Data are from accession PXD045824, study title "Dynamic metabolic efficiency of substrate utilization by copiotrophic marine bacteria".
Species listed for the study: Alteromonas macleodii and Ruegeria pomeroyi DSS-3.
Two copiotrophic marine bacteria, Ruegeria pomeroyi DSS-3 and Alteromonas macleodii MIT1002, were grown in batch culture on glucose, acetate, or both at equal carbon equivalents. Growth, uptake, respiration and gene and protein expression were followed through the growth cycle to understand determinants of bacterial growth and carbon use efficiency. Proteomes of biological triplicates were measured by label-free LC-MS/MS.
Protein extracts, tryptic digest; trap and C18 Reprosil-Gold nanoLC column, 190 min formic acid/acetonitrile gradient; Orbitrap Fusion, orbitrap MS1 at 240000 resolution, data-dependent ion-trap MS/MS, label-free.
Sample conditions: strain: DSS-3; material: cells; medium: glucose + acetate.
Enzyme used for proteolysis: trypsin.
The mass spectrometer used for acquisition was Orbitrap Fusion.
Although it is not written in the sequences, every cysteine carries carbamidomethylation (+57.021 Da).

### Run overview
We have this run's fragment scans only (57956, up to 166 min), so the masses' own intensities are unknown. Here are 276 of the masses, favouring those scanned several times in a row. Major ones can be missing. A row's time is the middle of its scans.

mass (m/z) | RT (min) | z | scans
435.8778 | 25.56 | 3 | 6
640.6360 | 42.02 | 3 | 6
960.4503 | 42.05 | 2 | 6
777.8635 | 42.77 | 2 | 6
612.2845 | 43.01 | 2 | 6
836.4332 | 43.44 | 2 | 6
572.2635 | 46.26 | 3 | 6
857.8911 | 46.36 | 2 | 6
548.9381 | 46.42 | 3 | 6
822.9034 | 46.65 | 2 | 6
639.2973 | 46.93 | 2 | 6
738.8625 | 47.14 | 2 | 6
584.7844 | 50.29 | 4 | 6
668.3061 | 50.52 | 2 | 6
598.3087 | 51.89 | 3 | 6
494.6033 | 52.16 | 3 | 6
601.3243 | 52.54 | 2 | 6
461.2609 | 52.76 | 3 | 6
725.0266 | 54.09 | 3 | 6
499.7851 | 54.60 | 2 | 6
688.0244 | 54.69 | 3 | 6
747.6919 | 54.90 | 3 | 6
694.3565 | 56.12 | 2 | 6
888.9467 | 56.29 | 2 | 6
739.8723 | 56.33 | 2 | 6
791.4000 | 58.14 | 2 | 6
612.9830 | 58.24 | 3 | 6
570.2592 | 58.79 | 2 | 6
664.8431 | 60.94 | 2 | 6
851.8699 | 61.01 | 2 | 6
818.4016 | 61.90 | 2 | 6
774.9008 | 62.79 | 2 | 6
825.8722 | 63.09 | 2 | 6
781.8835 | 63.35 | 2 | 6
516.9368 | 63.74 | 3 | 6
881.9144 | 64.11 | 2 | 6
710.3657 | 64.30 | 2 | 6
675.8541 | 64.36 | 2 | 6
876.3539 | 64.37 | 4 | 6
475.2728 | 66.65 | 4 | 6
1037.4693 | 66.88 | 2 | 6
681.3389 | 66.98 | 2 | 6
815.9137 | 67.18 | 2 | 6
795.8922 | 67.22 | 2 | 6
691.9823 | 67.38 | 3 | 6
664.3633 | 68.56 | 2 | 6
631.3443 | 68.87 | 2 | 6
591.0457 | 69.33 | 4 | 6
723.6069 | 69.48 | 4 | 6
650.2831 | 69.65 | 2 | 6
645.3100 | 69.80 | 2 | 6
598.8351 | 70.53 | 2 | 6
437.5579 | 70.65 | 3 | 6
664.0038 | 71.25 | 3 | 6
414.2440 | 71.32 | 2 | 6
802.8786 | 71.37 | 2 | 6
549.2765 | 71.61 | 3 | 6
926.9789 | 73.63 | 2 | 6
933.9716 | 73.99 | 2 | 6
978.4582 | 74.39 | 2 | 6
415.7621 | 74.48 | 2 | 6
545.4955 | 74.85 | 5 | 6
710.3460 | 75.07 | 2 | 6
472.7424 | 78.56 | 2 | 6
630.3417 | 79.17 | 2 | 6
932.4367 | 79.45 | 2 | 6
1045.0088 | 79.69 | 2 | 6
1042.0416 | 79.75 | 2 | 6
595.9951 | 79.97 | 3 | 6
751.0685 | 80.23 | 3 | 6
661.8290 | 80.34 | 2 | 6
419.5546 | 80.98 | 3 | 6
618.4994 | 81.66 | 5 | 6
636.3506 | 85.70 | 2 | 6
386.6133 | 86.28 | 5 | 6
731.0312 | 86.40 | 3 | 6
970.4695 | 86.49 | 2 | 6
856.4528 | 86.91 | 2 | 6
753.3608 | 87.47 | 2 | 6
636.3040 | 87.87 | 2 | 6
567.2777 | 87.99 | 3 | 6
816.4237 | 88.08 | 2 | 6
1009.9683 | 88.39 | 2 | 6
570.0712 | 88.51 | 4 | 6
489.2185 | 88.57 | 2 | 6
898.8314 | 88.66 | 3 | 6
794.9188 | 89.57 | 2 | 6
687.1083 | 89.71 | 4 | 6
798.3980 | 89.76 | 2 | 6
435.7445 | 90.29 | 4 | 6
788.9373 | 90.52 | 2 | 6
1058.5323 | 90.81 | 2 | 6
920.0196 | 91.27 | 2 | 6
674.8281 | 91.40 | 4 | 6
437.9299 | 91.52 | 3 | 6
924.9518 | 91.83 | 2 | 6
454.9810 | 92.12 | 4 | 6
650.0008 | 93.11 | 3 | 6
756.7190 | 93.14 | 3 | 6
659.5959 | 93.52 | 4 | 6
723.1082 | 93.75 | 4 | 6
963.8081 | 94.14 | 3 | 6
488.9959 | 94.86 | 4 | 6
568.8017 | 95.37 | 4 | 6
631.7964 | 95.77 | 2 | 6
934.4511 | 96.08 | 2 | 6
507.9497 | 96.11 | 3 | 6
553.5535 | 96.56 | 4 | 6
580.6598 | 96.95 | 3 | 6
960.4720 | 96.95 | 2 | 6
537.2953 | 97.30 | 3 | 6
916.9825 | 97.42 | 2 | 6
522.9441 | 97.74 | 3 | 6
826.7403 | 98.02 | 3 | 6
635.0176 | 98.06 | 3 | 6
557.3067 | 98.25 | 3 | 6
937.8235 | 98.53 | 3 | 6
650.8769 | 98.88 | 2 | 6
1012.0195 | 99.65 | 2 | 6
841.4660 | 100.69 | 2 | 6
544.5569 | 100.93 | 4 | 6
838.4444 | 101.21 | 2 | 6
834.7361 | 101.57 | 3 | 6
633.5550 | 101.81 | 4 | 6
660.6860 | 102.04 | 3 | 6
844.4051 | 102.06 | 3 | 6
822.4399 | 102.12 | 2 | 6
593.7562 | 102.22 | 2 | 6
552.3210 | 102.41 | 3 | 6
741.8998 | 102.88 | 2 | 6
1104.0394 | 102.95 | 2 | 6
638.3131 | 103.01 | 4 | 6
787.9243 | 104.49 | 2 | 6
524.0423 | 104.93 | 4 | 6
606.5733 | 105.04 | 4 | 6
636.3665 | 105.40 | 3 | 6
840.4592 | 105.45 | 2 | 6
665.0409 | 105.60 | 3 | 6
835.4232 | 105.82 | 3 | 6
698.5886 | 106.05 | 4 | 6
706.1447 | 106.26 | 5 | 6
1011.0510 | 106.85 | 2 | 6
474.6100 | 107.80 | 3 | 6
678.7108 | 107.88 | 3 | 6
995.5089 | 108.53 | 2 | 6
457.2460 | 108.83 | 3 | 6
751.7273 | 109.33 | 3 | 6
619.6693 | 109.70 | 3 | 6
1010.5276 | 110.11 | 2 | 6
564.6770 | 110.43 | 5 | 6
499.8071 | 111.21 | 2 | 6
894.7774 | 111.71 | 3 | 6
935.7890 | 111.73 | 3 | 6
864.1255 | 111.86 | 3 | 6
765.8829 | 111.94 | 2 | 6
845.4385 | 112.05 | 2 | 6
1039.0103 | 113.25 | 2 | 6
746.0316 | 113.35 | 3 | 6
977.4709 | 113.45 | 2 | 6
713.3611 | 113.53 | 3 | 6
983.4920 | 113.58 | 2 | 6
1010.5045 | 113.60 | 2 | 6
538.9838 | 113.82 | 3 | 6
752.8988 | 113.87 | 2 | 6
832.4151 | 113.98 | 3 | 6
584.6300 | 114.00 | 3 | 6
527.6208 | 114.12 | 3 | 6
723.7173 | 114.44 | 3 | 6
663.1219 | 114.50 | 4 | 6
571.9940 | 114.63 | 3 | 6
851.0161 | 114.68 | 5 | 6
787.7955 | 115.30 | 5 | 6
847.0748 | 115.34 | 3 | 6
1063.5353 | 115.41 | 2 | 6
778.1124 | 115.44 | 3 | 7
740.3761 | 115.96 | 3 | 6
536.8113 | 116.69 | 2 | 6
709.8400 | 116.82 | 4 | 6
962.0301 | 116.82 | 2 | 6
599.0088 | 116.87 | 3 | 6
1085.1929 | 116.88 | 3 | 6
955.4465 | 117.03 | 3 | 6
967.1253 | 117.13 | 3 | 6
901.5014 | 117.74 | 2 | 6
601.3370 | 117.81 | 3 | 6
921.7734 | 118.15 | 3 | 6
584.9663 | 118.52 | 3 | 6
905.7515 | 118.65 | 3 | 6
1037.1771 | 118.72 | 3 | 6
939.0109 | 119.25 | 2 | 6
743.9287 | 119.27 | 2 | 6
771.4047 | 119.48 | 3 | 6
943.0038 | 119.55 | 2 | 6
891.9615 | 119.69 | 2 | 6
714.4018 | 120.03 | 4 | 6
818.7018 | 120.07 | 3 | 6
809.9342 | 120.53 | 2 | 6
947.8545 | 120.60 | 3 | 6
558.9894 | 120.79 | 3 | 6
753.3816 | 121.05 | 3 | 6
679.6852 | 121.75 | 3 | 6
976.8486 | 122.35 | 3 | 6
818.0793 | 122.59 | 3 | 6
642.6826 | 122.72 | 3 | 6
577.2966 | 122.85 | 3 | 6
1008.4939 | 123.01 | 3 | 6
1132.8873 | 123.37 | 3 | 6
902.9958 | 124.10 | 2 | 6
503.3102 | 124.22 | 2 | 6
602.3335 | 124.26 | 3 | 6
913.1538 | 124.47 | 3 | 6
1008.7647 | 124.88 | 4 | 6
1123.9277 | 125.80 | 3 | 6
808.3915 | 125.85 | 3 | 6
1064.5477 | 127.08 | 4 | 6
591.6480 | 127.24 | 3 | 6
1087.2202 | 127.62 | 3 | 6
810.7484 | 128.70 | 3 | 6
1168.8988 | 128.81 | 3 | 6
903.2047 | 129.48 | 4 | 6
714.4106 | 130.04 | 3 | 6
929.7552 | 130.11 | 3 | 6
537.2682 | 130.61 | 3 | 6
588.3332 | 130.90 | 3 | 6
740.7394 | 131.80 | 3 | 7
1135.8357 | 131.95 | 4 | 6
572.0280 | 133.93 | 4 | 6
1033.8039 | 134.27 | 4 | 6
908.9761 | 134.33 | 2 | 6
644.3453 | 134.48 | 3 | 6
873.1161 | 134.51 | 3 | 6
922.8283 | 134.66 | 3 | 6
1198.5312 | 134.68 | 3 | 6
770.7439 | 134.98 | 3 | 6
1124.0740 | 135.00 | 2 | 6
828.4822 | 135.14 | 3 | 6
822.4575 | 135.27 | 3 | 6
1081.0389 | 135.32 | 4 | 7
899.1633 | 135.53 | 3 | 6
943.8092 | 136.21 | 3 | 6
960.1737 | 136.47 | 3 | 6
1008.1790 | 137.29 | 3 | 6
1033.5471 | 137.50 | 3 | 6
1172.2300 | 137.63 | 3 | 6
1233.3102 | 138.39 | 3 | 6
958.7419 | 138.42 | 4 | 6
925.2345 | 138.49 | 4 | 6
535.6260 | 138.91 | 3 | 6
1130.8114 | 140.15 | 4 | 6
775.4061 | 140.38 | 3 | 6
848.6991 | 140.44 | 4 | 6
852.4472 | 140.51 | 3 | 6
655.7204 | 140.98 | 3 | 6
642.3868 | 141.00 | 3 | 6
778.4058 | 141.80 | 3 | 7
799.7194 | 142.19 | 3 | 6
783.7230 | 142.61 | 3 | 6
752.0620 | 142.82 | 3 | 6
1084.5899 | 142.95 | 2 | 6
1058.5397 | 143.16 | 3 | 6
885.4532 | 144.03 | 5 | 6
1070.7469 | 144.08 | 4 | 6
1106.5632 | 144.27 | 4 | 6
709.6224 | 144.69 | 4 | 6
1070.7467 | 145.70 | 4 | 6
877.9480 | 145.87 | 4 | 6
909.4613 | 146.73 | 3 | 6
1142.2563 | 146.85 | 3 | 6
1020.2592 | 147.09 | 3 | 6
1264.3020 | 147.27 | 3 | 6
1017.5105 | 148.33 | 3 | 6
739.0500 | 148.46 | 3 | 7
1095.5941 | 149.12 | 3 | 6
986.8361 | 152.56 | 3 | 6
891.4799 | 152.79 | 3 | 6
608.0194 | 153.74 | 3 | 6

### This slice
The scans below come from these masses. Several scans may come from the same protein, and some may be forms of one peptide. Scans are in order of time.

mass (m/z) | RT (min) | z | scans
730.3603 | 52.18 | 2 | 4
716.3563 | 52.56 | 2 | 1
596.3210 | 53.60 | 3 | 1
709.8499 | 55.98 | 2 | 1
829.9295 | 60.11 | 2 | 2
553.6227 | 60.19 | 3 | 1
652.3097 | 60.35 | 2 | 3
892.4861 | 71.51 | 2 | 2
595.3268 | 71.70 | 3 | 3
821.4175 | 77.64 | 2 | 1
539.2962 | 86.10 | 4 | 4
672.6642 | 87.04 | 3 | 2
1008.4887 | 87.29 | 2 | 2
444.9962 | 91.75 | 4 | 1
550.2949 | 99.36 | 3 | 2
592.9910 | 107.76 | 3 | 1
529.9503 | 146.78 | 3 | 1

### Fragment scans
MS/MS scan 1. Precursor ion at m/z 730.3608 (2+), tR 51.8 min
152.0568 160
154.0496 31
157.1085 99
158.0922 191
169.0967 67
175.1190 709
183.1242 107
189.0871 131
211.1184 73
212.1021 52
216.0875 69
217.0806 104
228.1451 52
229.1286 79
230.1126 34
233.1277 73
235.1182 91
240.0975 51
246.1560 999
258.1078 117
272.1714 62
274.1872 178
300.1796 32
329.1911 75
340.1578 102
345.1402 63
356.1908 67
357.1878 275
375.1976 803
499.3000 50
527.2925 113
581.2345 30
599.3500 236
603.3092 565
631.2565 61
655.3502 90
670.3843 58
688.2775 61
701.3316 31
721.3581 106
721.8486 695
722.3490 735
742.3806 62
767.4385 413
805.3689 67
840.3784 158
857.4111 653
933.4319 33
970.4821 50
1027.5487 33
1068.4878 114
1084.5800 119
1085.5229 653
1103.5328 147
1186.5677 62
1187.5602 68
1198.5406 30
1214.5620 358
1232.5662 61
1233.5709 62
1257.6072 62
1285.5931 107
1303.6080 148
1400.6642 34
Ranked matches:
  RAEGIQSDLDEAR (near certain, 99%)
From: ATP synthase subunit b (atpF, Q5LNH2)
Ion assignments:
157.1085: y1-H2O
158.0922: y1-NH3
175.1190: y1
211.1184: b2-NH3
228.1451: b2
229.1286: y2-NH3
240.0975: int. AEG-H2O
246.1560: y2
258.1078: int. AEG
329.1911: a3
340.1578: b3-NH3
357.1878: b3
375.1976: y3
499.3000: a5
527.2925: b5
603.3092: y5
655.3502: b6
721.3581: prec-H2O++
721.8486: prec-NH3++
722.3490: prec-NH3++ isotope
742.3806: b7
805.3689: y7
840.3784: b8-NH3
857.4111: b8
933.4319: y8
1068.4878: b10-NH3
1085.5229: b10
1103.5328: y10
1186.5677: a11
1214.5620: b11
1232.5662: y11
1233.5709: y11 isotope
1257.6072: a12
1285.5931: b12
1303.6080: y12

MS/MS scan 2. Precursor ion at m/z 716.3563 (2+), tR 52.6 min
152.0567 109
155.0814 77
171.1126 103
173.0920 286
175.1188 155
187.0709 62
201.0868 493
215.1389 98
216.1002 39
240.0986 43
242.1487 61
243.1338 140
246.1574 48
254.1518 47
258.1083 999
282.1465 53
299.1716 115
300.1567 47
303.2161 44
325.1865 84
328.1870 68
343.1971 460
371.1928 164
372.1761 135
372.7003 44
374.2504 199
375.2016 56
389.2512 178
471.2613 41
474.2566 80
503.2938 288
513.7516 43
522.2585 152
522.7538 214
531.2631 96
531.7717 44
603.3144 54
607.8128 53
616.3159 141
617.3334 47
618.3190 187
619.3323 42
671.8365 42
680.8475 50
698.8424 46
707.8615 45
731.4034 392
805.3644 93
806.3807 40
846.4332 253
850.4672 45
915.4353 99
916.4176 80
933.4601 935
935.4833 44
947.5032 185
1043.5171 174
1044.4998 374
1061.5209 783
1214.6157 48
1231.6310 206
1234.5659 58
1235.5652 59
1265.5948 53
Ranked matches:
  AEGIQSDLDEARK (near certain, 99%)
From: ATP synthase subunit b (atpF, Q5LNH2)
Ion assignments:
171.1126: int. GI
173.0920: a2
187.0709: int. EG
201.0868: b2
240.0986: b3-H2O
242.1487: int. IQ
258.1083: b3
282.1465: int. EGI-H2O
299.1716: int. GIQ
300.1567: int. EGI
303.2161: y2
343.1971: a4
371.1928: b4
374.2504: y3
503.2938: y4
522.2585: y9-H2O++
522.7538: y9-NH3++
531.2631: y9++
616.3159: y11++
618.3190: y5
671.8365: y12-H2O++
731.4034: y6
846.4332: y7
933.4601: y8
1043.5171: y9-H2O
1044.4998: y9-NH3
1061.5209: y9
1231.6310: y11

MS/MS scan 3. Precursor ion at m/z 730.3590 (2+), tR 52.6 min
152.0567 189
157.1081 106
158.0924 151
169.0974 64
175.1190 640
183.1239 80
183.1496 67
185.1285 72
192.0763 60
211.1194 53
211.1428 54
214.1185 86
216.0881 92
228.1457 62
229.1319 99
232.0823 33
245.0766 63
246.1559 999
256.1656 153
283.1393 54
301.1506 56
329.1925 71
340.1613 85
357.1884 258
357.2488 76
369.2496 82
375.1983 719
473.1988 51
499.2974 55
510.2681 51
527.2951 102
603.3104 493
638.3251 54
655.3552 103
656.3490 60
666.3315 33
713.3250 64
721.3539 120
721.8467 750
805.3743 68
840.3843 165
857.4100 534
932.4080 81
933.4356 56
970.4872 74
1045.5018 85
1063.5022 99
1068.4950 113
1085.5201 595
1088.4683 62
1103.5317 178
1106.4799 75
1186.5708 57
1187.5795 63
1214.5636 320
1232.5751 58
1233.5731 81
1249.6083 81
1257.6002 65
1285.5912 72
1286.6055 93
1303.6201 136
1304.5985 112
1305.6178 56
Same precursor as scan 1. The peaks in common include scan 1's y2, y3, y5, y7, y8, y10, y11 and y12.
Ranked matches:
  RAEGIQSDLDEAR (near certain, 99%)
From: ATP synthase subunit b (atpF, Q5LNH2)
Ion assignments:
157.1081: y1-H2O
158.0924: y1-NH3
175.1190: y1
211.1194: b2-NH3
228.1457: b2
229.1319: y2-NH3
245.0766: int. DE
246.1559: y2
329.1925: a3
340.1613: b3-NH3
357.1884: b3
375.1983: y3
473.1988: y4-NH3
499.2974: a5
510.2681: b5-NH3
527.2951: b5
603.3104: y5
638.3251: b6-NH3
655.3552: b6
721.3539: prec-H2O++
721.8467: prec-NH3++
805.3743: y7
840.3843: b8-NH3
857.4100: b8
933.4356: y8
970.4872: b9
1068.4950: b10-NH3
1085.5201: b10
1103.5317: y10
1186.5708: a11
1187.5795: a11 isotope
1214.5636: b11
1232.5751: y11
1233.5731: y11 isotope
1257.6002: a12
1285.5912: b12
1286.6055: b12 isotope
1303.6201: y12

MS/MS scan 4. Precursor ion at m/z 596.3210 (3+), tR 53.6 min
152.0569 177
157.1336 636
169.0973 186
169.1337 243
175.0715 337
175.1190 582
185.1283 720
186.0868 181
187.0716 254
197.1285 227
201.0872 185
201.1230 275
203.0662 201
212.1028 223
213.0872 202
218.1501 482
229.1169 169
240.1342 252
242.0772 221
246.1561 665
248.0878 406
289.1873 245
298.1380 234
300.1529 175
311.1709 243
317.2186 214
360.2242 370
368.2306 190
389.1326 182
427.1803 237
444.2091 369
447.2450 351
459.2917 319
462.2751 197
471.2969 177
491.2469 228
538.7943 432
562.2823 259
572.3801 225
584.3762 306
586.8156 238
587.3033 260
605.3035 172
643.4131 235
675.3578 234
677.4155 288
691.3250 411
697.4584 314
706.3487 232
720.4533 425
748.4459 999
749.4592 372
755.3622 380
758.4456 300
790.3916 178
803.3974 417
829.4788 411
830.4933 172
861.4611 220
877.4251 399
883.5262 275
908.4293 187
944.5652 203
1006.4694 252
Ranked matches:
  KQKEMQGQADAIVAAAK (near certain, 99%)
From: ATP synthase subunit b (atpF, Q5LNH2)
Ion assignments:
201.1230: y2-NH3
218.1501: y2
240.1342: b2-NH3
289.1873: y3
360.2242: y4
368.2306: b3-NH3
459.2917: y5
572.3801: y6
643.4131: y7
758.4456: y8
829.4788: y9
Another precursor seems to contribute: LAESVEASADAK (2+), giving b2 185.1283, y5 491.2469, y6 562.2823, y7 691.3250, y8 790.3916, y9 877.4251, y10 1006.4694

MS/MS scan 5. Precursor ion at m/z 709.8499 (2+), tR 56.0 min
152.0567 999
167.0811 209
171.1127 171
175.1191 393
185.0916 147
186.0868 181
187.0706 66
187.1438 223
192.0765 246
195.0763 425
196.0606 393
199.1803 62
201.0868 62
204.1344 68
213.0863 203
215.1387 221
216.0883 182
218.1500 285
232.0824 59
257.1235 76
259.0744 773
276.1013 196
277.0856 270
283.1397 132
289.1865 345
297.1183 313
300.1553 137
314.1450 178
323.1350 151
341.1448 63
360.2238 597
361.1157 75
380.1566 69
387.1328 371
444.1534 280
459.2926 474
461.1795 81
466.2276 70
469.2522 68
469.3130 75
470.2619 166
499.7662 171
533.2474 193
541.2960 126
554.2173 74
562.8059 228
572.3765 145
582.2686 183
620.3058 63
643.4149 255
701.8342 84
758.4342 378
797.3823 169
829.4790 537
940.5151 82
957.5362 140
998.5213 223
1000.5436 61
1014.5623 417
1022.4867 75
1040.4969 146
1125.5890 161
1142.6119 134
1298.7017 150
Relative to scan 4, this peptide measures about 368.26 Da lighter. Shared peaks include that scan's y2, y3, y4, y5, y6, y7, y8 and y9.
Ranked matches:
  EM[Oxidation]QGQADAIVAAAK (near certain, 99%)
From: ATP synthase subunit b (atpF, Q5LNH2)
Ion assignments:
171.1127: int. VA
186.0868: int. QG
187.0706: int. AD
213.0863: b2-CH4SO
218.1500: y2
257.1235: int. GQA
259.0744: b2-H2O
276.1013: int. M[Oxidation]Q
277.0856: b2
289.1865: y3
300.1553: int. DAI
314.1450: int. QGQ
341.1448: b3-CH4SO
360.2238: y4
387.1328: b3-H2O
444.1534: b4-H2O
459.2926: y5
461.1795: int. M[Oxidation]QGQ
470.2619: y10-H2O++
562.8059: y12-H2O++
572.3765: y6
643.4149: y7
758.4342: y8
829.4790: y9
940.5151: y10-NH3
957.5362: y10
1014.5623: y11
1125.5890: y12-NH3
1142.6119: y12

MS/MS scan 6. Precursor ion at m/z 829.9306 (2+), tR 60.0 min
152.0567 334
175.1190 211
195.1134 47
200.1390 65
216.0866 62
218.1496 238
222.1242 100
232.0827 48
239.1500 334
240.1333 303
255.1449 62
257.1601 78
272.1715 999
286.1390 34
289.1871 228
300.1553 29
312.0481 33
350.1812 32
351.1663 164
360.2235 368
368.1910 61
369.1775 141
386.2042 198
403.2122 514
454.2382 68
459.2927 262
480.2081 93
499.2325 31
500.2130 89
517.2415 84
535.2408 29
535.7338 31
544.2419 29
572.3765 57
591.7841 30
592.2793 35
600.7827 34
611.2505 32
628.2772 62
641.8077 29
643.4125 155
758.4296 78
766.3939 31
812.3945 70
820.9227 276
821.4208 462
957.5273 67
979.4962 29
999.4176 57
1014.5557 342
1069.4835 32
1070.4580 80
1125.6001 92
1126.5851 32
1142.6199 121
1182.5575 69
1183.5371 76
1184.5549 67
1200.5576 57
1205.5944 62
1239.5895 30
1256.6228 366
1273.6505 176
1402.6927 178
Against scan 4, the neutral mass is about 128.09 Da lighter. Recurring here: that scan's y2, y3, y4, y5, y6, y7 and y8.
Ranked matches:
  QKEMQGQADAIVAAAK (near certain, 99%)
From: ATP synthase subunit b (atpF, Q5LNH2)
Ion assignments:
200.1390: y2-H2O
218.1496: y2
239.1500: b2-H2O
240.1333: b2-NH3
257.1601: b2
289.1871: y3
300.1553: int. DAI
360.2235: y4
368.1910: b3-H2O
369.1775: b3-NH3
386.2042: b3
459.2927: y5
499.2325: b4-H2O
500.2130: b4-NH3
517.2415: b4
535.2408: b10-H2O++
535.7338: b10-NH3++
544.2419: b10++
572.3765: y6
591.7841: b11-H2O++
592.2793: b11-NH3++
600.7827: b11++
628.2772: b5-NH3
641.8077: b12-NH3++
643.4125: y7
758.4296: y8
820.9227: prec-H2O++
821.4208: prec-NH3++
957.5273: y10
999.4176: b9-NH3
1014.5557: y11
1069.4835: b10-H2O
1070.4580: b10-NH3
1125.6001: y12-NH3
1142.6199: y12
1182.5575: b11-H2O
1183.5371: b11-NH3
1200.5576: b11
1256.6228: y13-NH3
1273.6505: y13
1402.6927: y14

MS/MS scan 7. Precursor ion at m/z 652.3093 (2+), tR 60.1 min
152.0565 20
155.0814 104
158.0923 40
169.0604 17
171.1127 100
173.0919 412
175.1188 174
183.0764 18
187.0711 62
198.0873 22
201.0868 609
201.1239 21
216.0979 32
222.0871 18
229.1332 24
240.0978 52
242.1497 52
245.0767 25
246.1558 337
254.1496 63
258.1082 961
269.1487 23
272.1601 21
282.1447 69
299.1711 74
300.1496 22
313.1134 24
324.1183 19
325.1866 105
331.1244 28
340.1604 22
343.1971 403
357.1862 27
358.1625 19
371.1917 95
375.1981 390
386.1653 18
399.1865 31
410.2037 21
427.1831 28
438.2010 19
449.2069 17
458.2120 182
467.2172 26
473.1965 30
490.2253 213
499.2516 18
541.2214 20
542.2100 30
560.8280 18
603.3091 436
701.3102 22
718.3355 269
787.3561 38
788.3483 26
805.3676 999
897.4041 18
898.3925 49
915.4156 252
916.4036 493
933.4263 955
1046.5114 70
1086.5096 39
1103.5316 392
Against scan 2, this peptide measures about 128.09 Da lighter. Recurring here: scan 2's b2, b3 and b4. Shifted by that mass: that scan's y2 to 175.1188 (y1 here), y3 to 246.1558 (y2 here), y4 to 375.1981 (y3 here), y5 to 490.2253 (y4 here), y6 to 603.3091 (y5 here).
Ranked matches:
  AEGIQSDLDEAR (near certain, 99%)
From: ATP synthase subunit b (atpF, Q5LNH2)
Ion assignments:
158.0923: y1-NH3
169.0604: int. EG-H2O
171.1127: int. GI
173.0919: a2
175.1188: y1
183.0764: b2-H2O
187.0711: int. EG
198.0873: int. QS-H2O
201.0868: b2
216.0979: int. QS
240.0978: b3-H2O
242.1497: int. IQ
245.0767: int. DE
246.1558: y2
258.1082: b3
299.1711: int. GIQ
313.1134: int. QSD-H2O
331.1244: int. QSD
343.1971: a4
357.1862: y3-H2O
358.1625: int. LDE
371.1917: b4
375.1981: y3
458.2120: y8-H2O++
467.2172: y8++
473.1965: y4-NH3
490.2253: y4
499.2516: b5
603.3091: y5
701.3102: b7
718.3355: y6
787.3561: y7-H2O
788.3483: y7-NH3
805.3676: y7
915.4156: y8-H2O
916.4036: y8-NH3
933.4263: y8
1046.5114: y9
1086.5096: y10-NH3
1103.5316: y10

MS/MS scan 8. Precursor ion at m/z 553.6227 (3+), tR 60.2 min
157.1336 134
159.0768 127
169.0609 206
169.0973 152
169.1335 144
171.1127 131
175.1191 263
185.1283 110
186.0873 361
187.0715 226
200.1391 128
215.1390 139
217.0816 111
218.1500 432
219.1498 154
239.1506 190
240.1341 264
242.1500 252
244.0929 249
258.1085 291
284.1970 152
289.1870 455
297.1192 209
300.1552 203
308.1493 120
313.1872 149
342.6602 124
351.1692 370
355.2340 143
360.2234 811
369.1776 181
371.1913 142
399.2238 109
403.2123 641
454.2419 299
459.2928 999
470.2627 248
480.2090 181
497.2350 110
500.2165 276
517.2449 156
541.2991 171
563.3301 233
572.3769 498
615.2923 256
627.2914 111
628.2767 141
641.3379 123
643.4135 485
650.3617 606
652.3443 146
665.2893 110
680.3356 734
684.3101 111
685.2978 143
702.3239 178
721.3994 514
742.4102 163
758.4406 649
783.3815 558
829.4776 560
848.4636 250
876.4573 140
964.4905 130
Same neutral mass as scan 6, at another charge and at about the same time. Shared peaks include that scan's b4, y2, y3, y4, y5, y6, y7 and y8.
Ranked matches:
  QKEMQGQADAIVAAAK (near certain, 99%)
From: ATP synthase subunit b (atpF, Q5LNH2)
Ion assignments:
157.1336: int. AI-CO
159.0768: int. AD-CO
171.1127: int. VA
185.1283: int. AI
186.0873: int. QG
187.0715: int. AD
200.1391: y2-H2O
218.1500: y2
239.1506: b2-H2O
240.1341: b2-NH3
242.1500: int. VAA
284.1970: int. AIV
289.1870: y3
300.1552: int. DAI
313.1872: int. VAAA
342.6602: b6-H2O++
355.2340: int. AIVA
360.2234: y4
369.1776: b3-NH3
371.1913: int. ADAI
399.2238: int. DAIV
459.2928: y5
470.2627: y10-H2O++
500.2165: b4-NH3
517.2449: b4
572.3769: y6
627.2914: b5-H2O
628.2767: b5-NH3
643.4135: y7
684.3101: b6-H2O
685.2978: b6-NH3
702.3239: b6
758.4406: y8
829.4776: y9
Another precursor seems to contribute: AADQASGFLAR (2+), giving y1 175.1191, b3 258.1085, y5 563.3301, y6 650.3617, y7 721.3994, y9 964.4905

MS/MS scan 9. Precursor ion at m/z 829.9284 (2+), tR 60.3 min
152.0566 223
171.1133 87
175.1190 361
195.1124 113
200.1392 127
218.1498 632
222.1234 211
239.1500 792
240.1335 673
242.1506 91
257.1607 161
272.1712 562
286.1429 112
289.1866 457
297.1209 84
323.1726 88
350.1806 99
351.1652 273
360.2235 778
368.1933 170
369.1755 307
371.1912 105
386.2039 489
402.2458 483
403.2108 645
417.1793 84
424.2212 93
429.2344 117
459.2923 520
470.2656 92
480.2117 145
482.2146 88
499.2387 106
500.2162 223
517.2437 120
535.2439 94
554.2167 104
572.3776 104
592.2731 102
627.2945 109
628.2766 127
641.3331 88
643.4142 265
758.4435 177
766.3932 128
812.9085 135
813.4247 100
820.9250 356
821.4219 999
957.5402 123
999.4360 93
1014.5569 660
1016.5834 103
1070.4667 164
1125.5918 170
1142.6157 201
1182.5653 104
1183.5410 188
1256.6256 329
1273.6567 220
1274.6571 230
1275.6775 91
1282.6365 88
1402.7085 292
The same neutral mass as scan 8, in a different charge state and at about the same time. Shared peaks include scan 8's b4, y2, y3, y4, y5, y6, y7 and y8.
Ranked matches:
  QKEMQGQADAIVAAAK (near certain, 99%)
From: ATP synthase subunit b (atpF, Q5LNH2)
Ion assignments:
171.1133: int. VA
200.1392: y2-H2O
218.1498: y2
239.1500: b2-H2O
240.1335: b2-NH3
242.1506: int. VAA
257.1607: b2
289.1866: y3
360.2235: y4
368.1933: b3-H2O
369.1755: b3-NH3
371.1912: int. ADAI
386.2039: b3
459.2923: y5
470.2656: y10-H2O++
500.2162: b4-NH3
517.2437: b4
535.2439: b10-H2O++
572.3776: y6
592.2731: b11-NH3++
627.2945: b5-H2O
628.2766: b5-NH3
643.4142: y7
758.4435: y8
820.9250: prec-H2O++
821.4219: prec-NH3++
957.5402: y10
1014.5569: y11
1070.4667: b10-NH3
1125.5918: y12-NH3
1142.6157: y12
1182.5653: b11-H2O
1183.5410: b11-NH3
1256.6256: y13-NH3
1273.6567: y13
1274.6571: y13 isotope
1402.7085: y14

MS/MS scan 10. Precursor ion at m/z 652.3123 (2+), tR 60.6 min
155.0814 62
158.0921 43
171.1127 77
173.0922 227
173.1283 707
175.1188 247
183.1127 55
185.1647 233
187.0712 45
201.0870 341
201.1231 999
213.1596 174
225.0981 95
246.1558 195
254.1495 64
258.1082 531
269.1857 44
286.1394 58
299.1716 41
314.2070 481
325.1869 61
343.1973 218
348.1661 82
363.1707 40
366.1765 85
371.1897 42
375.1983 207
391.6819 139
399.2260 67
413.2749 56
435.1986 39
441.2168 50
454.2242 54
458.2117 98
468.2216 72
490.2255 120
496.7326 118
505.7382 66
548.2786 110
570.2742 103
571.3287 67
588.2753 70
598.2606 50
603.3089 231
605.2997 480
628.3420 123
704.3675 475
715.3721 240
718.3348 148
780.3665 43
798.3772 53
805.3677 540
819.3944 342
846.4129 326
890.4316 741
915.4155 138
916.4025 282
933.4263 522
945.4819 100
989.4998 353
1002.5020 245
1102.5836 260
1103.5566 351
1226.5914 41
Same precursor as scan 7. Shared peaks include that scan's y1, y2, y3, y4, y5, y6, y7 and y8.
Ranked matches:
  AEGIQSDLDEAR (near certain, 99%)
From: ATP synthase subunit b (atpF, Q5LNH2)
Ion assignments:
158.0921: y1-NH3
173.0922: a2
175.1188: y1
201.0870: b2
246.1558: y2
258.1082: b3
299.1716: int. GIQ
343.1973: a4
371.1897: b4
375.1983: y3
458.2117: y8-H2O++
490.2255: y4
603.3089: y5
718.3348: y6
805.3677: y7
915.4155: y8-H2O
916.4025: y8-NH3
933.4263: y8
Another precursor seems to contribute: TVLVADVGGTNTR (2+), giving b2 201.1231, b3 314.2070, b4 413.2749, y5 548.2786, y6 605.2997, y7 704.3675, y8 819.3944, y9 890.4316, y10 989.4998, y11 1102.5836

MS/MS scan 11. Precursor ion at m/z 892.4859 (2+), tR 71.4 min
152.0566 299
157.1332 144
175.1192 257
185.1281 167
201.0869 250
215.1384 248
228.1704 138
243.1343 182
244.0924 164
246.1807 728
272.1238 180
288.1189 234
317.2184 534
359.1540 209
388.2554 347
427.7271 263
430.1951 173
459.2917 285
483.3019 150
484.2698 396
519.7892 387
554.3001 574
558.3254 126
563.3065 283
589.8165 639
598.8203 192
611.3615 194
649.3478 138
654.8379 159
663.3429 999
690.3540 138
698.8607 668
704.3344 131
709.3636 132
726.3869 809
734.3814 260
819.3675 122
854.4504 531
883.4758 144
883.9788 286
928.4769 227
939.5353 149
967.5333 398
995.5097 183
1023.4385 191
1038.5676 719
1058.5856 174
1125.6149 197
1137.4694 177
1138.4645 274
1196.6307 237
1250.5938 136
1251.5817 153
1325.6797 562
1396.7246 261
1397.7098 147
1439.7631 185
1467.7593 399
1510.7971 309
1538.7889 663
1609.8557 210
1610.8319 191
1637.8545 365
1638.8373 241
Ranked matches:
  RLAAAQDQIASAEAAAVK (near certain, 99%)
From: ATP synthase subunit b (atpF, Q5LNH2)
Ion assignments:
157.1332: int. LA-CO
185.1281: int. LA
201.0869: int. AE
228.1704: y2-H2O
244.0924: int. QD
246.1807: y2
272.1238: int. AEA
288.1189: int. SAE
317.2184: y3
359.1540: int. ASAE
388.2554: y4
459.2917: y5
483.3019: b5
484.2698: b9++
519.7892: b10++
554.3001: b11-H2O++
563.3065: b11++
589.8165: b12-H2O++
598.8203: b12++
611.3615: b6
654.8379: b13-NH3++
663.3429: b13++
690.3540: b14-NH3++
698.8607: b14++
709.3636: b7-NH3
726.3869: b7
734.3814: b15++
854.4504: b8
883.4758: prec-H2O++
883.9788: prec-NH3++
939.5353: a9
967.5333: b9
1038.5676: b10
1058.5856: y11
1125.6149: b11
1196.6307: b12
1325.6797: b13
1396.7246: b14
1439.7631: a15
1467.7593: b15
1510.7971: a16
1538.7889: b16
1609.8557: y17-H2O
1610.8319: y17-NH3
1637.8545: b17

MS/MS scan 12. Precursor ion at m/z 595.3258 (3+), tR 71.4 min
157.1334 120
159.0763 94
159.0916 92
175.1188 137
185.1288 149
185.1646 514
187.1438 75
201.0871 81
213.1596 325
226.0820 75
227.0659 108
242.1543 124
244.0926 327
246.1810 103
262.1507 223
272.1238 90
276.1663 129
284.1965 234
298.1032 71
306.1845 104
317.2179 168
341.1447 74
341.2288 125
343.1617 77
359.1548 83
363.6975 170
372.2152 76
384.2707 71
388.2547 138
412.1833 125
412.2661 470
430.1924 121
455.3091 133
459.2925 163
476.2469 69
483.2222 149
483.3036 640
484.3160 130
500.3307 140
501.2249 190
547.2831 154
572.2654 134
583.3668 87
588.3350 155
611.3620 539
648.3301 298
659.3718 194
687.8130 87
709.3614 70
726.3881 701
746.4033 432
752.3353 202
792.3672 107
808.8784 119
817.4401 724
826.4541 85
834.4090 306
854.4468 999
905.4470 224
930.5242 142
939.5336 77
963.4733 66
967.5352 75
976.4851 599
The same neutral mass as scan 11, at another charge and at about the same time. Shared peaks include scan 11's b6, b7, b8, b9, y2, y3, y4 and y5.
Ranked matches:
  RLAAAQDQIASAEAAAVK (near certain, 99%)
From: ATP synthase subunit b (atpF, Q5LNH2)
Ion assignments:
157.1334: int. LA-CO
159.0763: int. AS
185.1288: int. LA
201.0871: int. AE
242.1543: b5++
244.0926: int. QD
246.1810: y2
272.1238: int. AEA
306.1845: b6++
317.2179: y3
341.2288: b3
343.1617: int. AEAA
359.1548: int. ASAE
363.6975: b7++
384.2707: a4
388.2547: y4
412.2661: b4
455.3091: a5
459.2925: y5
483.3036: b5
583.3668: a6
588.3350: y6
611.3620: b6
659.3718: y7
709.3614: b7-NH3
726.3881: b7
746.4033: y8
817.4401: y9
826.4541: a8
854.4468: b8
930.5242: y10
939.5336: a9
967.5352: b9

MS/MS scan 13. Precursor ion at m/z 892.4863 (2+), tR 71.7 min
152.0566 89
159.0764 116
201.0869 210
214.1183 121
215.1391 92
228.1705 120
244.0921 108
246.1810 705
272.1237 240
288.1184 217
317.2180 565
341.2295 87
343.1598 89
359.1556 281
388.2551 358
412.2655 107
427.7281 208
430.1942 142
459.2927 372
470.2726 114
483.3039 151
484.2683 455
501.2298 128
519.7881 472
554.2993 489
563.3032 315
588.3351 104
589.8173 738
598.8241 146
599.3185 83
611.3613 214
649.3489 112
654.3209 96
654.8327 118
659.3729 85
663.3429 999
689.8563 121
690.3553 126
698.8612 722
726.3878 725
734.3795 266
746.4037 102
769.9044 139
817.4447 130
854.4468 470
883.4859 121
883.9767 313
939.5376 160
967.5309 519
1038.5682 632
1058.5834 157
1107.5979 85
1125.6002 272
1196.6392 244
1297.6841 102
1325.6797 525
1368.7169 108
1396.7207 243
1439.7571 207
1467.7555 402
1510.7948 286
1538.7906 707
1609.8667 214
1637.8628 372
Same precursor as scan 11 and at about the same time. The peaks in common include scan 11's b15++, b16, b17, y2, y3, y4, y5 and y11.
Ranked matches:
  RLAAAQDQIASAEAAAVK (near certain, 99%)
From: ATP synthase subunit b (atpF, Q5LNH2)
Ion assignments:
159.0764: int. AS
201.0869: int. AE
214.1183: int. AAA
228.1705: y2-H2O
244.0921: int. QD
246.1810: y2
272.1237: int. AEA
288.1184: int. SAE
317.2180: y3
341.2295: b3
343.1598: int. AEAA
359.1556: int. ASAE
388.2551: y4
412.2655: b4
459.2927: y5
483.3039: b5
484.2683: b9++
519.7881: b10++
554.2993: b11-H2O++
563.3032: b11++
588.3351: y6
589.8173: b12-H2O++
598.8241: b12++
611.3613: b6
654.8327: b13-NH3++
659.3729: y7
663.3429: b13++
689.8563: b14-H2O++
690.3553: b14-NH3++
698.8612: b14++
726.3878: b7
734.3795: b15++
746.4037: y8
769.9044: b16++
817.4447: y9
854.4468: b8
883.4859: prec-H2O++
883.9767: prec-NH3++
939.5376: a9
967.5309: b9
1038.5682: b10
1058.5834: y11
1107.5979: b11-H2O
1125.6002: b11
1196.6392: b12
1297.6841: a13
1325.6797: b13
1368.7169: a14
1396.7207: b14
1439.7571: a15
1467.7555: b15
1510.7948: a16
1538.7906: b16
1609.8667: y17-H2O
1637.8628: b17

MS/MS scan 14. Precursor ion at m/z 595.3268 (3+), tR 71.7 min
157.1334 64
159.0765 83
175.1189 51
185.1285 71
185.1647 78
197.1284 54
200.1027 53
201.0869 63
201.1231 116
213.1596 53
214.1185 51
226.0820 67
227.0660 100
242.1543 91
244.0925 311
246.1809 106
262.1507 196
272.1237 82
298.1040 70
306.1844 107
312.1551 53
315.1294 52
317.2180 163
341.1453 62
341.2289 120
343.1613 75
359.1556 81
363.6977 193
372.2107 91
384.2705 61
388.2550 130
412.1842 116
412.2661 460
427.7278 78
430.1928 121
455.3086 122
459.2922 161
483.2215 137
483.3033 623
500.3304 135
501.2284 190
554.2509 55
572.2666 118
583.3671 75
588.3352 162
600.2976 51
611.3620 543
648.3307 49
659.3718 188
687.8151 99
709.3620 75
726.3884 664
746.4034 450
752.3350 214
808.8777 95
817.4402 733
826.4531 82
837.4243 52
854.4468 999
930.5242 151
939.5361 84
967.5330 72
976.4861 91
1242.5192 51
Same neutral mass as scan 13, at another charge and at about the same time. Shared peaks include scan 13's y2, y3, y4, y5, y6, y7, y8 and y9.
Ranked matches:
  RLAAAQDQIASAEAAAVK (near certain, 99%)
From: ATP synthase subunit b (atpF, Q5LNH2)
Ion assignments:
157.1334: int. LA-CO
159.0765: int. AS
185.1285: int. LA
200.1027: int. AQ
201.0869: int. AE
214.1185: int. AAA
242.1543: b5++
244.0925: int. QD
246.1809: y2
272.1237: int. AEA
306.1844: b6++
315.1294: int. AQD
317.2180: y3
341.2289: b3
343.1613: int. AEAA
359.1556: int. ASAE
363.6977: b7++
384.2705: a4
388.2550: y4
412.2661: b4
427.7278: b8++
455.3086: a5
459.2922: y5
483.3033: b5
583.3671: a6
588.3352: y6
611.3620: b6
659.3718: y7
709.3620: b7-NH3
726.3884: b7
746.4034: y8
817.4402: y9
826.4531: a8
837.4243: b8-NH3
854.4468: b8
930.5242: y10
939.5361: a9
967.5330: b9

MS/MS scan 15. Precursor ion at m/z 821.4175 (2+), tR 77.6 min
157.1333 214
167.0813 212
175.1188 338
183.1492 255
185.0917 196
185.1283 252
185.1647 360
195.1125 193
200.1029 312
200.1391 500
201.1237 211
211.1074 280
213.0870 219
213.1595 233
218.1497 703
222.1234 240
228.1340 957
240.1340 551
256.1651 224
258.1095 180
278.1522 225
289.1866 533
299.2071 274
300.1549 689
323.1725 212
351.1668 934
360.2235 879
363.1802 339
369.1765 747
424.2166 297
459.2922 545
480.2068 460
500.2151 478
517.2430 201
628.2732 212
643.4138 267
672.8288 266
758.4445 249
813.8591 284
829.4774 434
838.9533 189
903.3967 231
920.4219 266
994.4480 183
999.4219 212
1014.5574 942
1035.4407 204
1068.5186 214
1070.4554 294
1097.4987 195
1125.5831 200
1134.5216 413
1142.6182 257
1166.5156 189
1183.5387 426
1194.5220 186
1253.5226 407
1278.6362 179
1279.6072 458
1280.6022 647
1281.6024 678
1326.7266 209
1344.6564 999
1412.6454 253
Compared with scan 9, this peptide measures about 17.02 Da lighter. Shared peaks include that scan's y2, y3, y4, y5, y7, y8, y11 and y12. Moved by the same mass: scan 9's b2 to 240.1340, b3 to 369.1765, b4 to 500.2151.
Ranked matches:
  [Gln->pyro-Glu]-QKEMQGQADAIVAAAK (near certain, 99%)
From: ATP synthase subunit b (atpF, Q5LNH2)
Ion assignments:
157.1333: int. AI-CO
185.1283: int. AI
185.1647: int. IV-CO
200.1029: int. QA
200.1391: y2-H2O
201.1237: y2-NH3
213.1595: int. IV
218.1497: y2
222.1234: b2-H2O
240.1340: b2
258.1095: int. ADA
289.1866: y3
300.1549: int. DAI
351.1668: b3-H2O
360.2235: y4
369.1765: b3
459.2922: y5
500.2151: b4
517.2430: int. KEMQ
628.2732: b5
643.4138: y7
758.4445: y8
829.4774: y9
999.4219: b9
1014.5574: y11
1070.4554: b10
1125.5831: y12-NH3
1142.6182: y12
1166.5156: b11-NH3
1183.5387: b11

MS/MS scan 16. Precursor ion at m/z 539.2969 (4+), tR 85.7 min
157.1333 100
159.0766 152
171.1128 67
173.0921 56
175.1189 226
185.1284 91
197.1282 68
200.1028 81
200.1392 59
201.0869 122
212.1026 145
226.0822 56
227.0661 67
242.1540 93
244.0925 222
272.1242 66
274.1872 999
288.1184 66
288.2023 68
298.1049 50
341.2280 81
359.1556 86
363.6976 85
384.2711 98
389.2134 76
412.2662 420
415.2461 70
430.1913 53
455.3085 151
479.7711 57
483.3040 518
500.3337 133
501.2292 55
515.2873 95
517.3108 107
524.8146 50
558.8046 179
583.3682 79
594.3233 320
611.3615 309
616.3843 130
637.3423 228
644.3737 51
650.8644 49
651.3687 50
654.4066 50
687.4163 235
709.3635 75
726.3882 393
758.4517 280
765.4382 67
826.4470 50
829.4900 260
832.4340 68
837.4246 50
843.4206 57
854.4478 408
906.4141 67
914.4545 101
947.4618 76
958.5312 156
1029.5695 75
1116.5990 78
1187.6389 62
Against scan 14, the neutral mass is about 370.20 Da heavier. The peaks in common include scan 14's b3, b4, b5, b5++, b6, b7, b7++ and b8. Moved by the same mass: scan 14's y3 to 687.4163 (y6 here), y4 to 758.4517 (y7 here), y5 to 829.4900 (y8 here), y6 to 958.5312 (y9 here), y7 to 1029.5695 (y10 here).
Ranked matches:
  RLAAAQDQIASAEAAAVKDVR (near certain, 99%)
From: ATP synthase subunit b (atpF, Q5LNH2)
Ion assignments:
157.1333: int. LA-CO
159.0766: int. AS
171.1128: int. AV
173.0921: int. AE-CO
175.1189: y1
185.1284: int. LA
200.1028: int. AQ
201.0869: int. AE
242.1540: b5++
244.0925: int. QD
272.1242: int. AEA
274.1872: y2
288.1184: int. SAE
341.2280: b3
359.1556: int. ASAE
363.6976: b7++
384.2711: a4
389.2134: y3
412.2662: b4
415.2461: y8++
455.3085: a5
479.7711: y9++
483.3040: b5
515.2873: y10++
517.3108: y4
558.8046: y11++
583.3682: a6
594.3233: y12++
611.3615: b6
650.8644: y13++
651.3687: y13++ isotope
687.4163: y6
709.3635: b7-NH3
726.3882: b7
758.4517: y7
826.4470: a8
829.4900: y8
837.4246: b8-NH3
854.4478: b8
958.5312: y9
1029.5695: y10
1116.5990: y11
1187.6389: y12

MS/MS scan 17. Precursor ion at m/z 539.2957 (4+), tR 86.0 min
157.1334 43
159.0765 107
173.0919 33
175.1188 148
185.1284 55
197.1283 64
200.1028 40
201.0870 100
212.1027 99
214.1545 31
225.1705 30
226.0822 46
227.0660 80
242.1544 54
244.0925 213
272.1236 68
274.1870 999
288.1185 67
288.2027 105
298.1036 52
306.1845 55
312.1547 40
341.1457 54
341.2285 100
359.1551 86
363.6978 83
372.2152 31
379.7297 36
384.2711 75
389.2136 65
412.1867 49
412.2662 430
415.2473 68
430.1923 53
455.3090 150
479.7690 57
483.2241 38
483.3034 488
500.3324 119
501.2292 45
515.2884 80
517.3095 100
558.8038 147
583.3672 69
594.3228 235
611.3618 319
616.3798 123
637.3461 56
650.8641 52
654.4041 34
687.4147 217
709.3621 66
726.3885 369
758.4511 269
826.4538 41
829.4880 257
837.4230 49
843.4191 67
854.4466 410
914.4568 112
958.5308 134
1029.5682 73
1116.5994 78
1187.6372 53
Same precursor as scan 16 and at about the same time. The peaks in common include scan 16's y9++, y10, y10++, y11, y11++, y12, y12++ and y13++.
Ranked matches:
  RLAAAQDQIASAEAAAVKDVR (near certain, 99%)
From: ATP synthase subunit b (atpF, Q5LNH2)
Ion assignments:
157.1334: int. LA-CO
159.0765: int. AS
173.0919: int. AE-CO
175.1188: y1
185.1284: int. LA
200.1028: int. AQ
201.0870: int. AE
242.1544: b5++
244.0925: int. QD
272.1236: int. AEA
274.1870: y2
288.1185: int. SAE
306.1845: b6++
341.2285: b3
359.1551: int. ASAE
363.6978: b7++
379.7297: y7++
384.2711: a4
389.2136: y3
412.2662: b4
415.2473: y8++
455.3090: a5
479.7690: y9++
483.3034: b5
515.2884: y10++
517.3095: y4
558.8038: y11++
583.3672: a6
594.3228: y12++
611.3618: b6
616.3798: y5
650.8641: y13++
687.4147: y6
709.3621: b7-NH3
726.3885: b7
758.4511: y7
826.4538: a8
829.4880: y8
837.4230: b8-NH3
854.4466: b8
958.5308: y9
1029.5682: y10
1116.5994: y11
1187.6372: y12

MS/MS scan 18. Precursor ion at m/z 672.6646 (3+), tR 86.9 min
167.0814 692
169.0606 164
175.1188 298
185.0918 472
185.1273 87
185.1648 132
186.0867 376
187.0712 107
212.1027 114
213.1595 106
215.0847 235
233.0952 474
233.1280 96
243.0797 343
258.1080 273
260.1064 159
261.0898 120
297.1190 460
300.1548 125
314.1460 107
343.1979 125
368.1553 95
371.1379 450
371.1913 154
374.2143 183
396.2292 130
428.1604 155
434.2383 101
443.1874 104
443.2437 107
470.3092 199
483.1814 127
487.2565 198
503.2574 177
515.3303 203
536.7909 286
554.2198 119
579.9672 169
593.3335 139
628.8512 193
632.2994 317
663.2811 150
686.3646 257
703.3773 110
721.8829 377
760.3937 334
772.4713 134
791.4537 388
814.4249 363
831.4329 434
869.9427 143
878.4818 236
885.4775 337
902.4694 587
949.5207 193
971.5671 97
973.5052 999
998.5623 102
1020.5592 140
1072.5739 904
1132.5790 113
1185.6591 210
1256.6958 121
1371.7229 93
Ranked matches:
  EMQGQADAIVAAAKEEAQR (near certain, 99%)
From: ATP synthase subunit b (atpF, Q5LNH2)
Ion assignments:
175.1188: y1
185.1273: int. AI
185.1648: int. IV-CO
186.0867: int. QG
187.0712: int. AD
213.1595: int. IV
233.0952: a2
243.0797: b2-H2O
258.1080: int. ADA
260.1064: int. MQ
261.0898: b2
300.1548: int. DAI
314.1460: int. QGQ
371.1379: b3-H2O
371.1913: int. ADAI
374.2143: y3
428.1604: b4-H2O
487.2565: y9++
503.2574: y4
536.7909: y10++
593.3335: y11++
628.8512: y12++
632.2994: y5
686.3646: y13++
721.8829: y14++
760.3937: y6
814.4249: y16++
831.4329: y7
869.9427: y17-NH3++
902.4694: y8
973.5052: y9
1072.5739: y10
1185.6591: y11
1256.6958: y12
1371.7229: y13
Another precursor seems to contribute: SIRDQLTALAASPSHPVVR (3+), giving y4 470.3092, y7 791.4537, y8 878.4818, b8 885.4775, y9 949.5207, b9 998.5623, y10 1020.5592

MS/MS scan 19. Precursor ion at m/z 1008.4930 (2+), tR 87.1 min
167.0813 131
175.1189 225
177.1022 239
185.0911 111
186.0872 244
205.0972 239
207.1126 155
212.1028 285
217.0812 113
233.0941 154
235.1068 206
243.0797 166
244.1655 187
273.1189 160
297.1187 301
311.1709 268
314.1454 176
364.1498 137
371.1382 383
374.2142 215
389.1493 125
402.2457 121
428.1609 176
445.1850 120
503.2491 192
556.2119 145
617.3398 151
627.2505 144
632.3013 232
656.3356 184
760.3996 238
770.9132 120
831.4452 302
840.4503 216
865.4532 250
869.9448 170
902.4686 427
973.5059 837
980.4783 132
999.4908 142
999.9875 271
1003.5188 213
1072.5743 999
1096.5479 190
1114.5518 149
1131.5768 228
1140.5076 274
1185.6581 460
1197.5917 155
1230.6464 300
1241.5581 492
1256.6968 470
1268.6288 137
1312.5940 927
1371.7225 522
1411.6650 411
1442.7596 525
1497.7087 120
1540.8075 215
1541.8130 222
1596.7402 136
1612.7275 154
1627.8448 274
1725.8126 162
Same neutral mass as scan 18, at another charge and at about the same time. The peaks in common include that scan's y5, y6, y8, y9, y10, y11, y12 and y13.
Ranked matches:
  EMQGQADAIVAAAKEEAQR (near certain, 99%)
From: ATP synthase subunit b (atpF, Q5LNH2)
Ion assignments:
175.1189: y1
186.0872: int. QG
233.0941: a2
243.0797: b2-H2O
314.1454: int. QGQ
371.1382: b3-H2O
374.2142: y3
389.1493: b3
428.1609: b4-H2O
445.1850: int. MQGQ
627.2505: b6-H2O
632.3013: y5
760.3996: y6
869.9448: y17-NH3++
902.4686: y8
973.5059: y9
999.4908: prec-H2O++
999.9875: prec-NH3++
1072.5743: y10
1185.6581: y11
1256.6968: y12
1371.7225: y13
1442.7596: y14
1627.8448: y16
Another precursor seems to contribute: YAEANPDEAAGIVLDNDATGAQTEAHQVR (3+), giving b2 235.1068, b3 364.1498, y3 402.2457, y10 1096.5479, y11 1197.5917, y12 1268.6288, y14 1497.7087, y15 1612.7275, y16 1725.8126

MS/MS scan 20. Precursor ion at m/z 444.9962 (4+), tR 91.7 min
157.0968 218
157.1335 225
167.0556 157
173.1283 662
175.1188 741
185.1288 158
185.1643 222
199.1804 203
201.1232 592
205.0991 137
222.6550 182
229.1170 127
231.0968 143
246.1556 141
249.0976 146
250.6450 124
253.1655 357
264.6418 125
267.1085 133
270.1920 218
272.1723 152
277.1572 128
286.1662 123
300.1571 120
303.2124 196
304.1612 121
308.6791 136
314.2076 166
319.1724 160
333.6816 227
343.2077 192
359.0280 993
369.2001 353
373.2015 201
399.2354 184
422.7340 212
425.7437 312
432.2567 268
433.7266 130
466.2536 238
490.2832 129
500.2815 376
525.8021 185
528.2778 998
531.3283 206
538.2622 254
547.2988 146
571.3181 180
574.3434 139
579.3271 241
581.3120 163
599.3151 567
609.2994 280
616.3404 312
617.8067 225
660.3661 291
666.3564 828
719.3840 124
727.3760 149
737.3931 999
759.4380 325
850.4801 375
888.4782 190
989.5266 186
Ranked matches:
  LREEAQSLLASFERK (near certain, 99%)
From: ATP synthase subunit b (atpF, Q5LNH2)
Ion assignments:
157.1335: int. LA-CO
173.1283: int. SL-CO
185.1288: int. LA
201.1232: int. SL
253.1655: b2-NH3
264.6418: b4++
270.1920: b2
300.1571: b5++
303.2124: y2
314.2076: int. SLL
333.6816: y5++
369.2001: y6++
399.2354: b3
425.7437: y7++
432.2567: y3
500.2815: a4
525.8021: y9++
528.2778: b4
547.2988: b10-H2O++
571.3181: a5
579.3271: y4
581.3120: b5-H2O
599.3151: b5
616.3404: y11-H2O++
666.3564: y5
719.3840: y6-H2O
727.3760: b6
737.3931: y6
850.4801: y7

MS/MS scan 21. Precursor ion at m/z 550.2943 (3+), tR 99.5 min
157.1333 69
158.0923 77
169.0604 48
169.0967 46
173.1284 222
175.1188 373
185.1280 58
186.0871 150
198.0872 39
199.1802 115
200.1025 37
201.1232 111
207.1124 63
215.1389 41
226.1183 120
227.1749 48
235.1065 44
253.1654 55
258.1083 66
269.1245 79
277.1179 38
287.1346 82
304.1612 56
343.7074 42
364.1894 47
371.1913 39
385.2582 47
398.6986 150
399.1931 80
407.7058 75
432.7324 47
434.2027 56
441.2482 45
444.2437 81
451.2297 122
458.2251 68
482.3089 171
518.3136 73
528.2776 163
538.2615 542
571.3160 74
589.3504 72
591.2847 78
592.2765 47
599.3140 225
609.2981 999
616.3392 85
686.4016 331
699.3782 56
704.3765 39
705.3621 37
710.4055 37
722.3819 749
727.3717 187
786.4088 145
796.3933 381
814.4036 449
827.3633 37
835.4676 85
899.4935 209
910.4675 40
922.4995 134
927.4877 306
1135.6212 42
Relative to scan 20, the neutral mass is about 128.09 Da lighter. The peaks in common include scan 20's b4, b5 and b6. Moved by the same mass: scan 20's y2 to 175.1188 (y1 here), y3 to 304.1612 (y2 here), y4 to 451.2297 (y3 here), y5 to 538.2615 (y4 here), y6 to 609.2981 (y5 here).
Ranked matches:
  LREEAQSLLASFER (near certain, 99%)
From: ATP synthase subunit b (atpF, Q5LNH2)
Ion assignments:
157.1333: int. LA-CO
158.0923: y1-NH3
175.1188: y1
185.1280: int. LA
199.1802: int. LL-CO
200.1025: int. AQ
207.1124: int. SF-CO
226.1183: y3++
227.1749: int. LL
235.1065: int. SF
253.1654: b2-NH3
277.1179: int. FE
287.1346: y2-NH3
304.1612: y2
364.1894: b6++
398.6986: b7-H2O++
399.1931: b7-NH3++
407.7058: b7++
434.2027: y3-NH3
451.2297: y3
528.2776: b4
538.2615: y4
571.3160: a5
591.2847: y5-H2O
592.2765: y5-NH3
599.3140: b5
609.2981: y5
699.3782: a6
704.3765: y6-H2O
705.3621: y6-NH3
722.3819: y6
727.3717: b6
786.4088: a7
796.3933: b7-H2O
814.4036: b7
835.4676: y7
899.4935: a8
910.4675: b8-NH3
922.4995: y8
927.4877: b8
Another precursor seems to contribute: SLQEIYTQPAMLVR (3+), giving b2 201.1232, b4 458.2251, y4 518.3136, y5 589.3504, y6 686.4016

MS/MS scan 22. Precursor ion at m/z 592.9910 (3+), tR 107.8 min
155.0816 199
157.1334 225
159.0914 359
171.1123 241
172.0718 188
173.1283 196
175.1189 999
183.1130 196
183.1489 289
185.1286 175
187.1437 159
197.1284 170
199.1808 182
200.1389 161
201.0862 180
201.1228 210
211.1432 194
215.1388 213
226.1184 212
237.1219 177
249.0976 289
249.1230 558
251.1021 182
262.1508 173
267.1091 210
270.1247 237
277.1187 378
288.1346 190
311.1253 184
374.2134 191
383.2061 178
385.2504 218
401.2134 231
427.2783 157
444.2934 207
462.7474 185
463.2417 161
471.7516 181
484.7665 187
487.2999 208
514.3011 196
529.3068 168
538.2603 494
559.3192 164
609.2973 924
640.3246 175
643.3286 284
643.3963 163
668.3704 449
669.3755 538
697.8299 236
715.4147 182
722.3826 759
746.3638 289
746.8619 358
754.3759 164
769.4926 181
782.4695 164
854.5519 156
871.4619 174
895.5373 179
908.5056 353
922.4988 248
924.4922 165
Compared with scan 21, this peptide measures about 128.09 Da heavier. Shared peaks include that scan's y1, y3++, y4, y5, y6 and y8. Moved by the same mass, divided by the ion's charge: that scan's b7++ to 471.7516 (b8++ here).
Ranked matches:
  KLREEAQSLLASFER (near certain, 99%)
From: ATP synthase subunit b (atpF, Q5LNH2)
Ion assignments:
175.1189: y1
226.1184: y3++
462.7474: b8-H2O++
463.2417: b8-NH3++
471.7516: b8++
538.2603: y4
609.2973: y5
722.3826: y6
922.4988: y8
924.4922: b8-H2O

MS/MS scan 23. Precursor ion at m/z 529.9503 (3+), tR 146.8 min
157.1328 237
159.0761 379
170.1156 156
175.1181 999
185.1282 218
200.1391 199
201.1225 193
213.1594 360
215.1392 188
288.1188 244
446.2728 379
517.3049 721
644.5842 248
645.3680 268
Ranked matches:
  SAEQAKVDLEASIAR (very likely, 90%)
From: ATP synthase subunit b (atpF, Q5LNH2)
Ion assignments:
157.1328: int. IA-CO
159.0761: b2
175.1181: y1
185.1282: int. IA
200.1391: int. AK
201.1225: int. SI
288.1188: b3
446.2728: y4
517.3049: y5

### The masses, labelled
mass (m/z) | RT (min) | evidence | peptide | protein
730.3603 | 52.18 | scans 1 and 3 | RAEGIQSDLDEAR | atpF
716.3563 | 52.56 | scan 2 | AEGIQSDLDEARK | atpF
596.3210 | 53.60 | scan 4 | KQKEMQGQADAIVAAAK | atpF
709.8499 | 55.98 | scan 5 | EM[Oxidation]QGQADAIVAAAK | atpF
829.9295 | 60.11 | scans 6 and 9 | QKEMQGQADAIVAAAK | atpF
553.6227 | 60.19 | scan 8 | QKEMQGQADAIVAAAK | atpF
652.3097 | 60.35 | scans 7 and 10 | AEGIQSDLDEAR | atpF
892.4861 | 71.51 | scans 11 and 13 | RLAAAQDQIASAEAAAVK | atpF
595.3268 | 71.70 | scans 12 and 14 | RLAAAQDQIASAEAAAVK | atpF
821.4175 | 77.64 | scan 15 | [Gln->pyro-Glu]-QKEMQGQADAIVAAAK | atpF
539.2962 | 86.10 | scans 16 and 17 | RLAAAQDQIASAEAAAVKDVR | atpF
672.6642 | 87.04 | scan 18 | EMQGQADAIVAAAKEEAQR | atpF
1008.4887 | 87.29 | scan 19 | EMQGQADAIVAAAKEEAQR | atpF
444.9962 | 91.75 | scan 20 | LREEAQSLLASFERK | atpF
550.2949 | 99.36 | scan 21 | LREEAQSLLASFER | atpF
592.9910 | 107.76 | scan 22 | KLREEAQSLLASFER | atpF
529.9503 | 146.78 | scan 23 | SAEQAKVDLEASIAR | atpF

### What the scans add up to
- Scans 1, 2, 3, 4, 5, 6, 7, 8, 9, 10, 11, 12, 13, 14, 15, 16, 17, 18, 19, 20, 21, 22 and 23: 13 peptides of ATP synthase subunit b (atpF, Q5LNH2). These scans cover residues 65-150 of its 190 residues.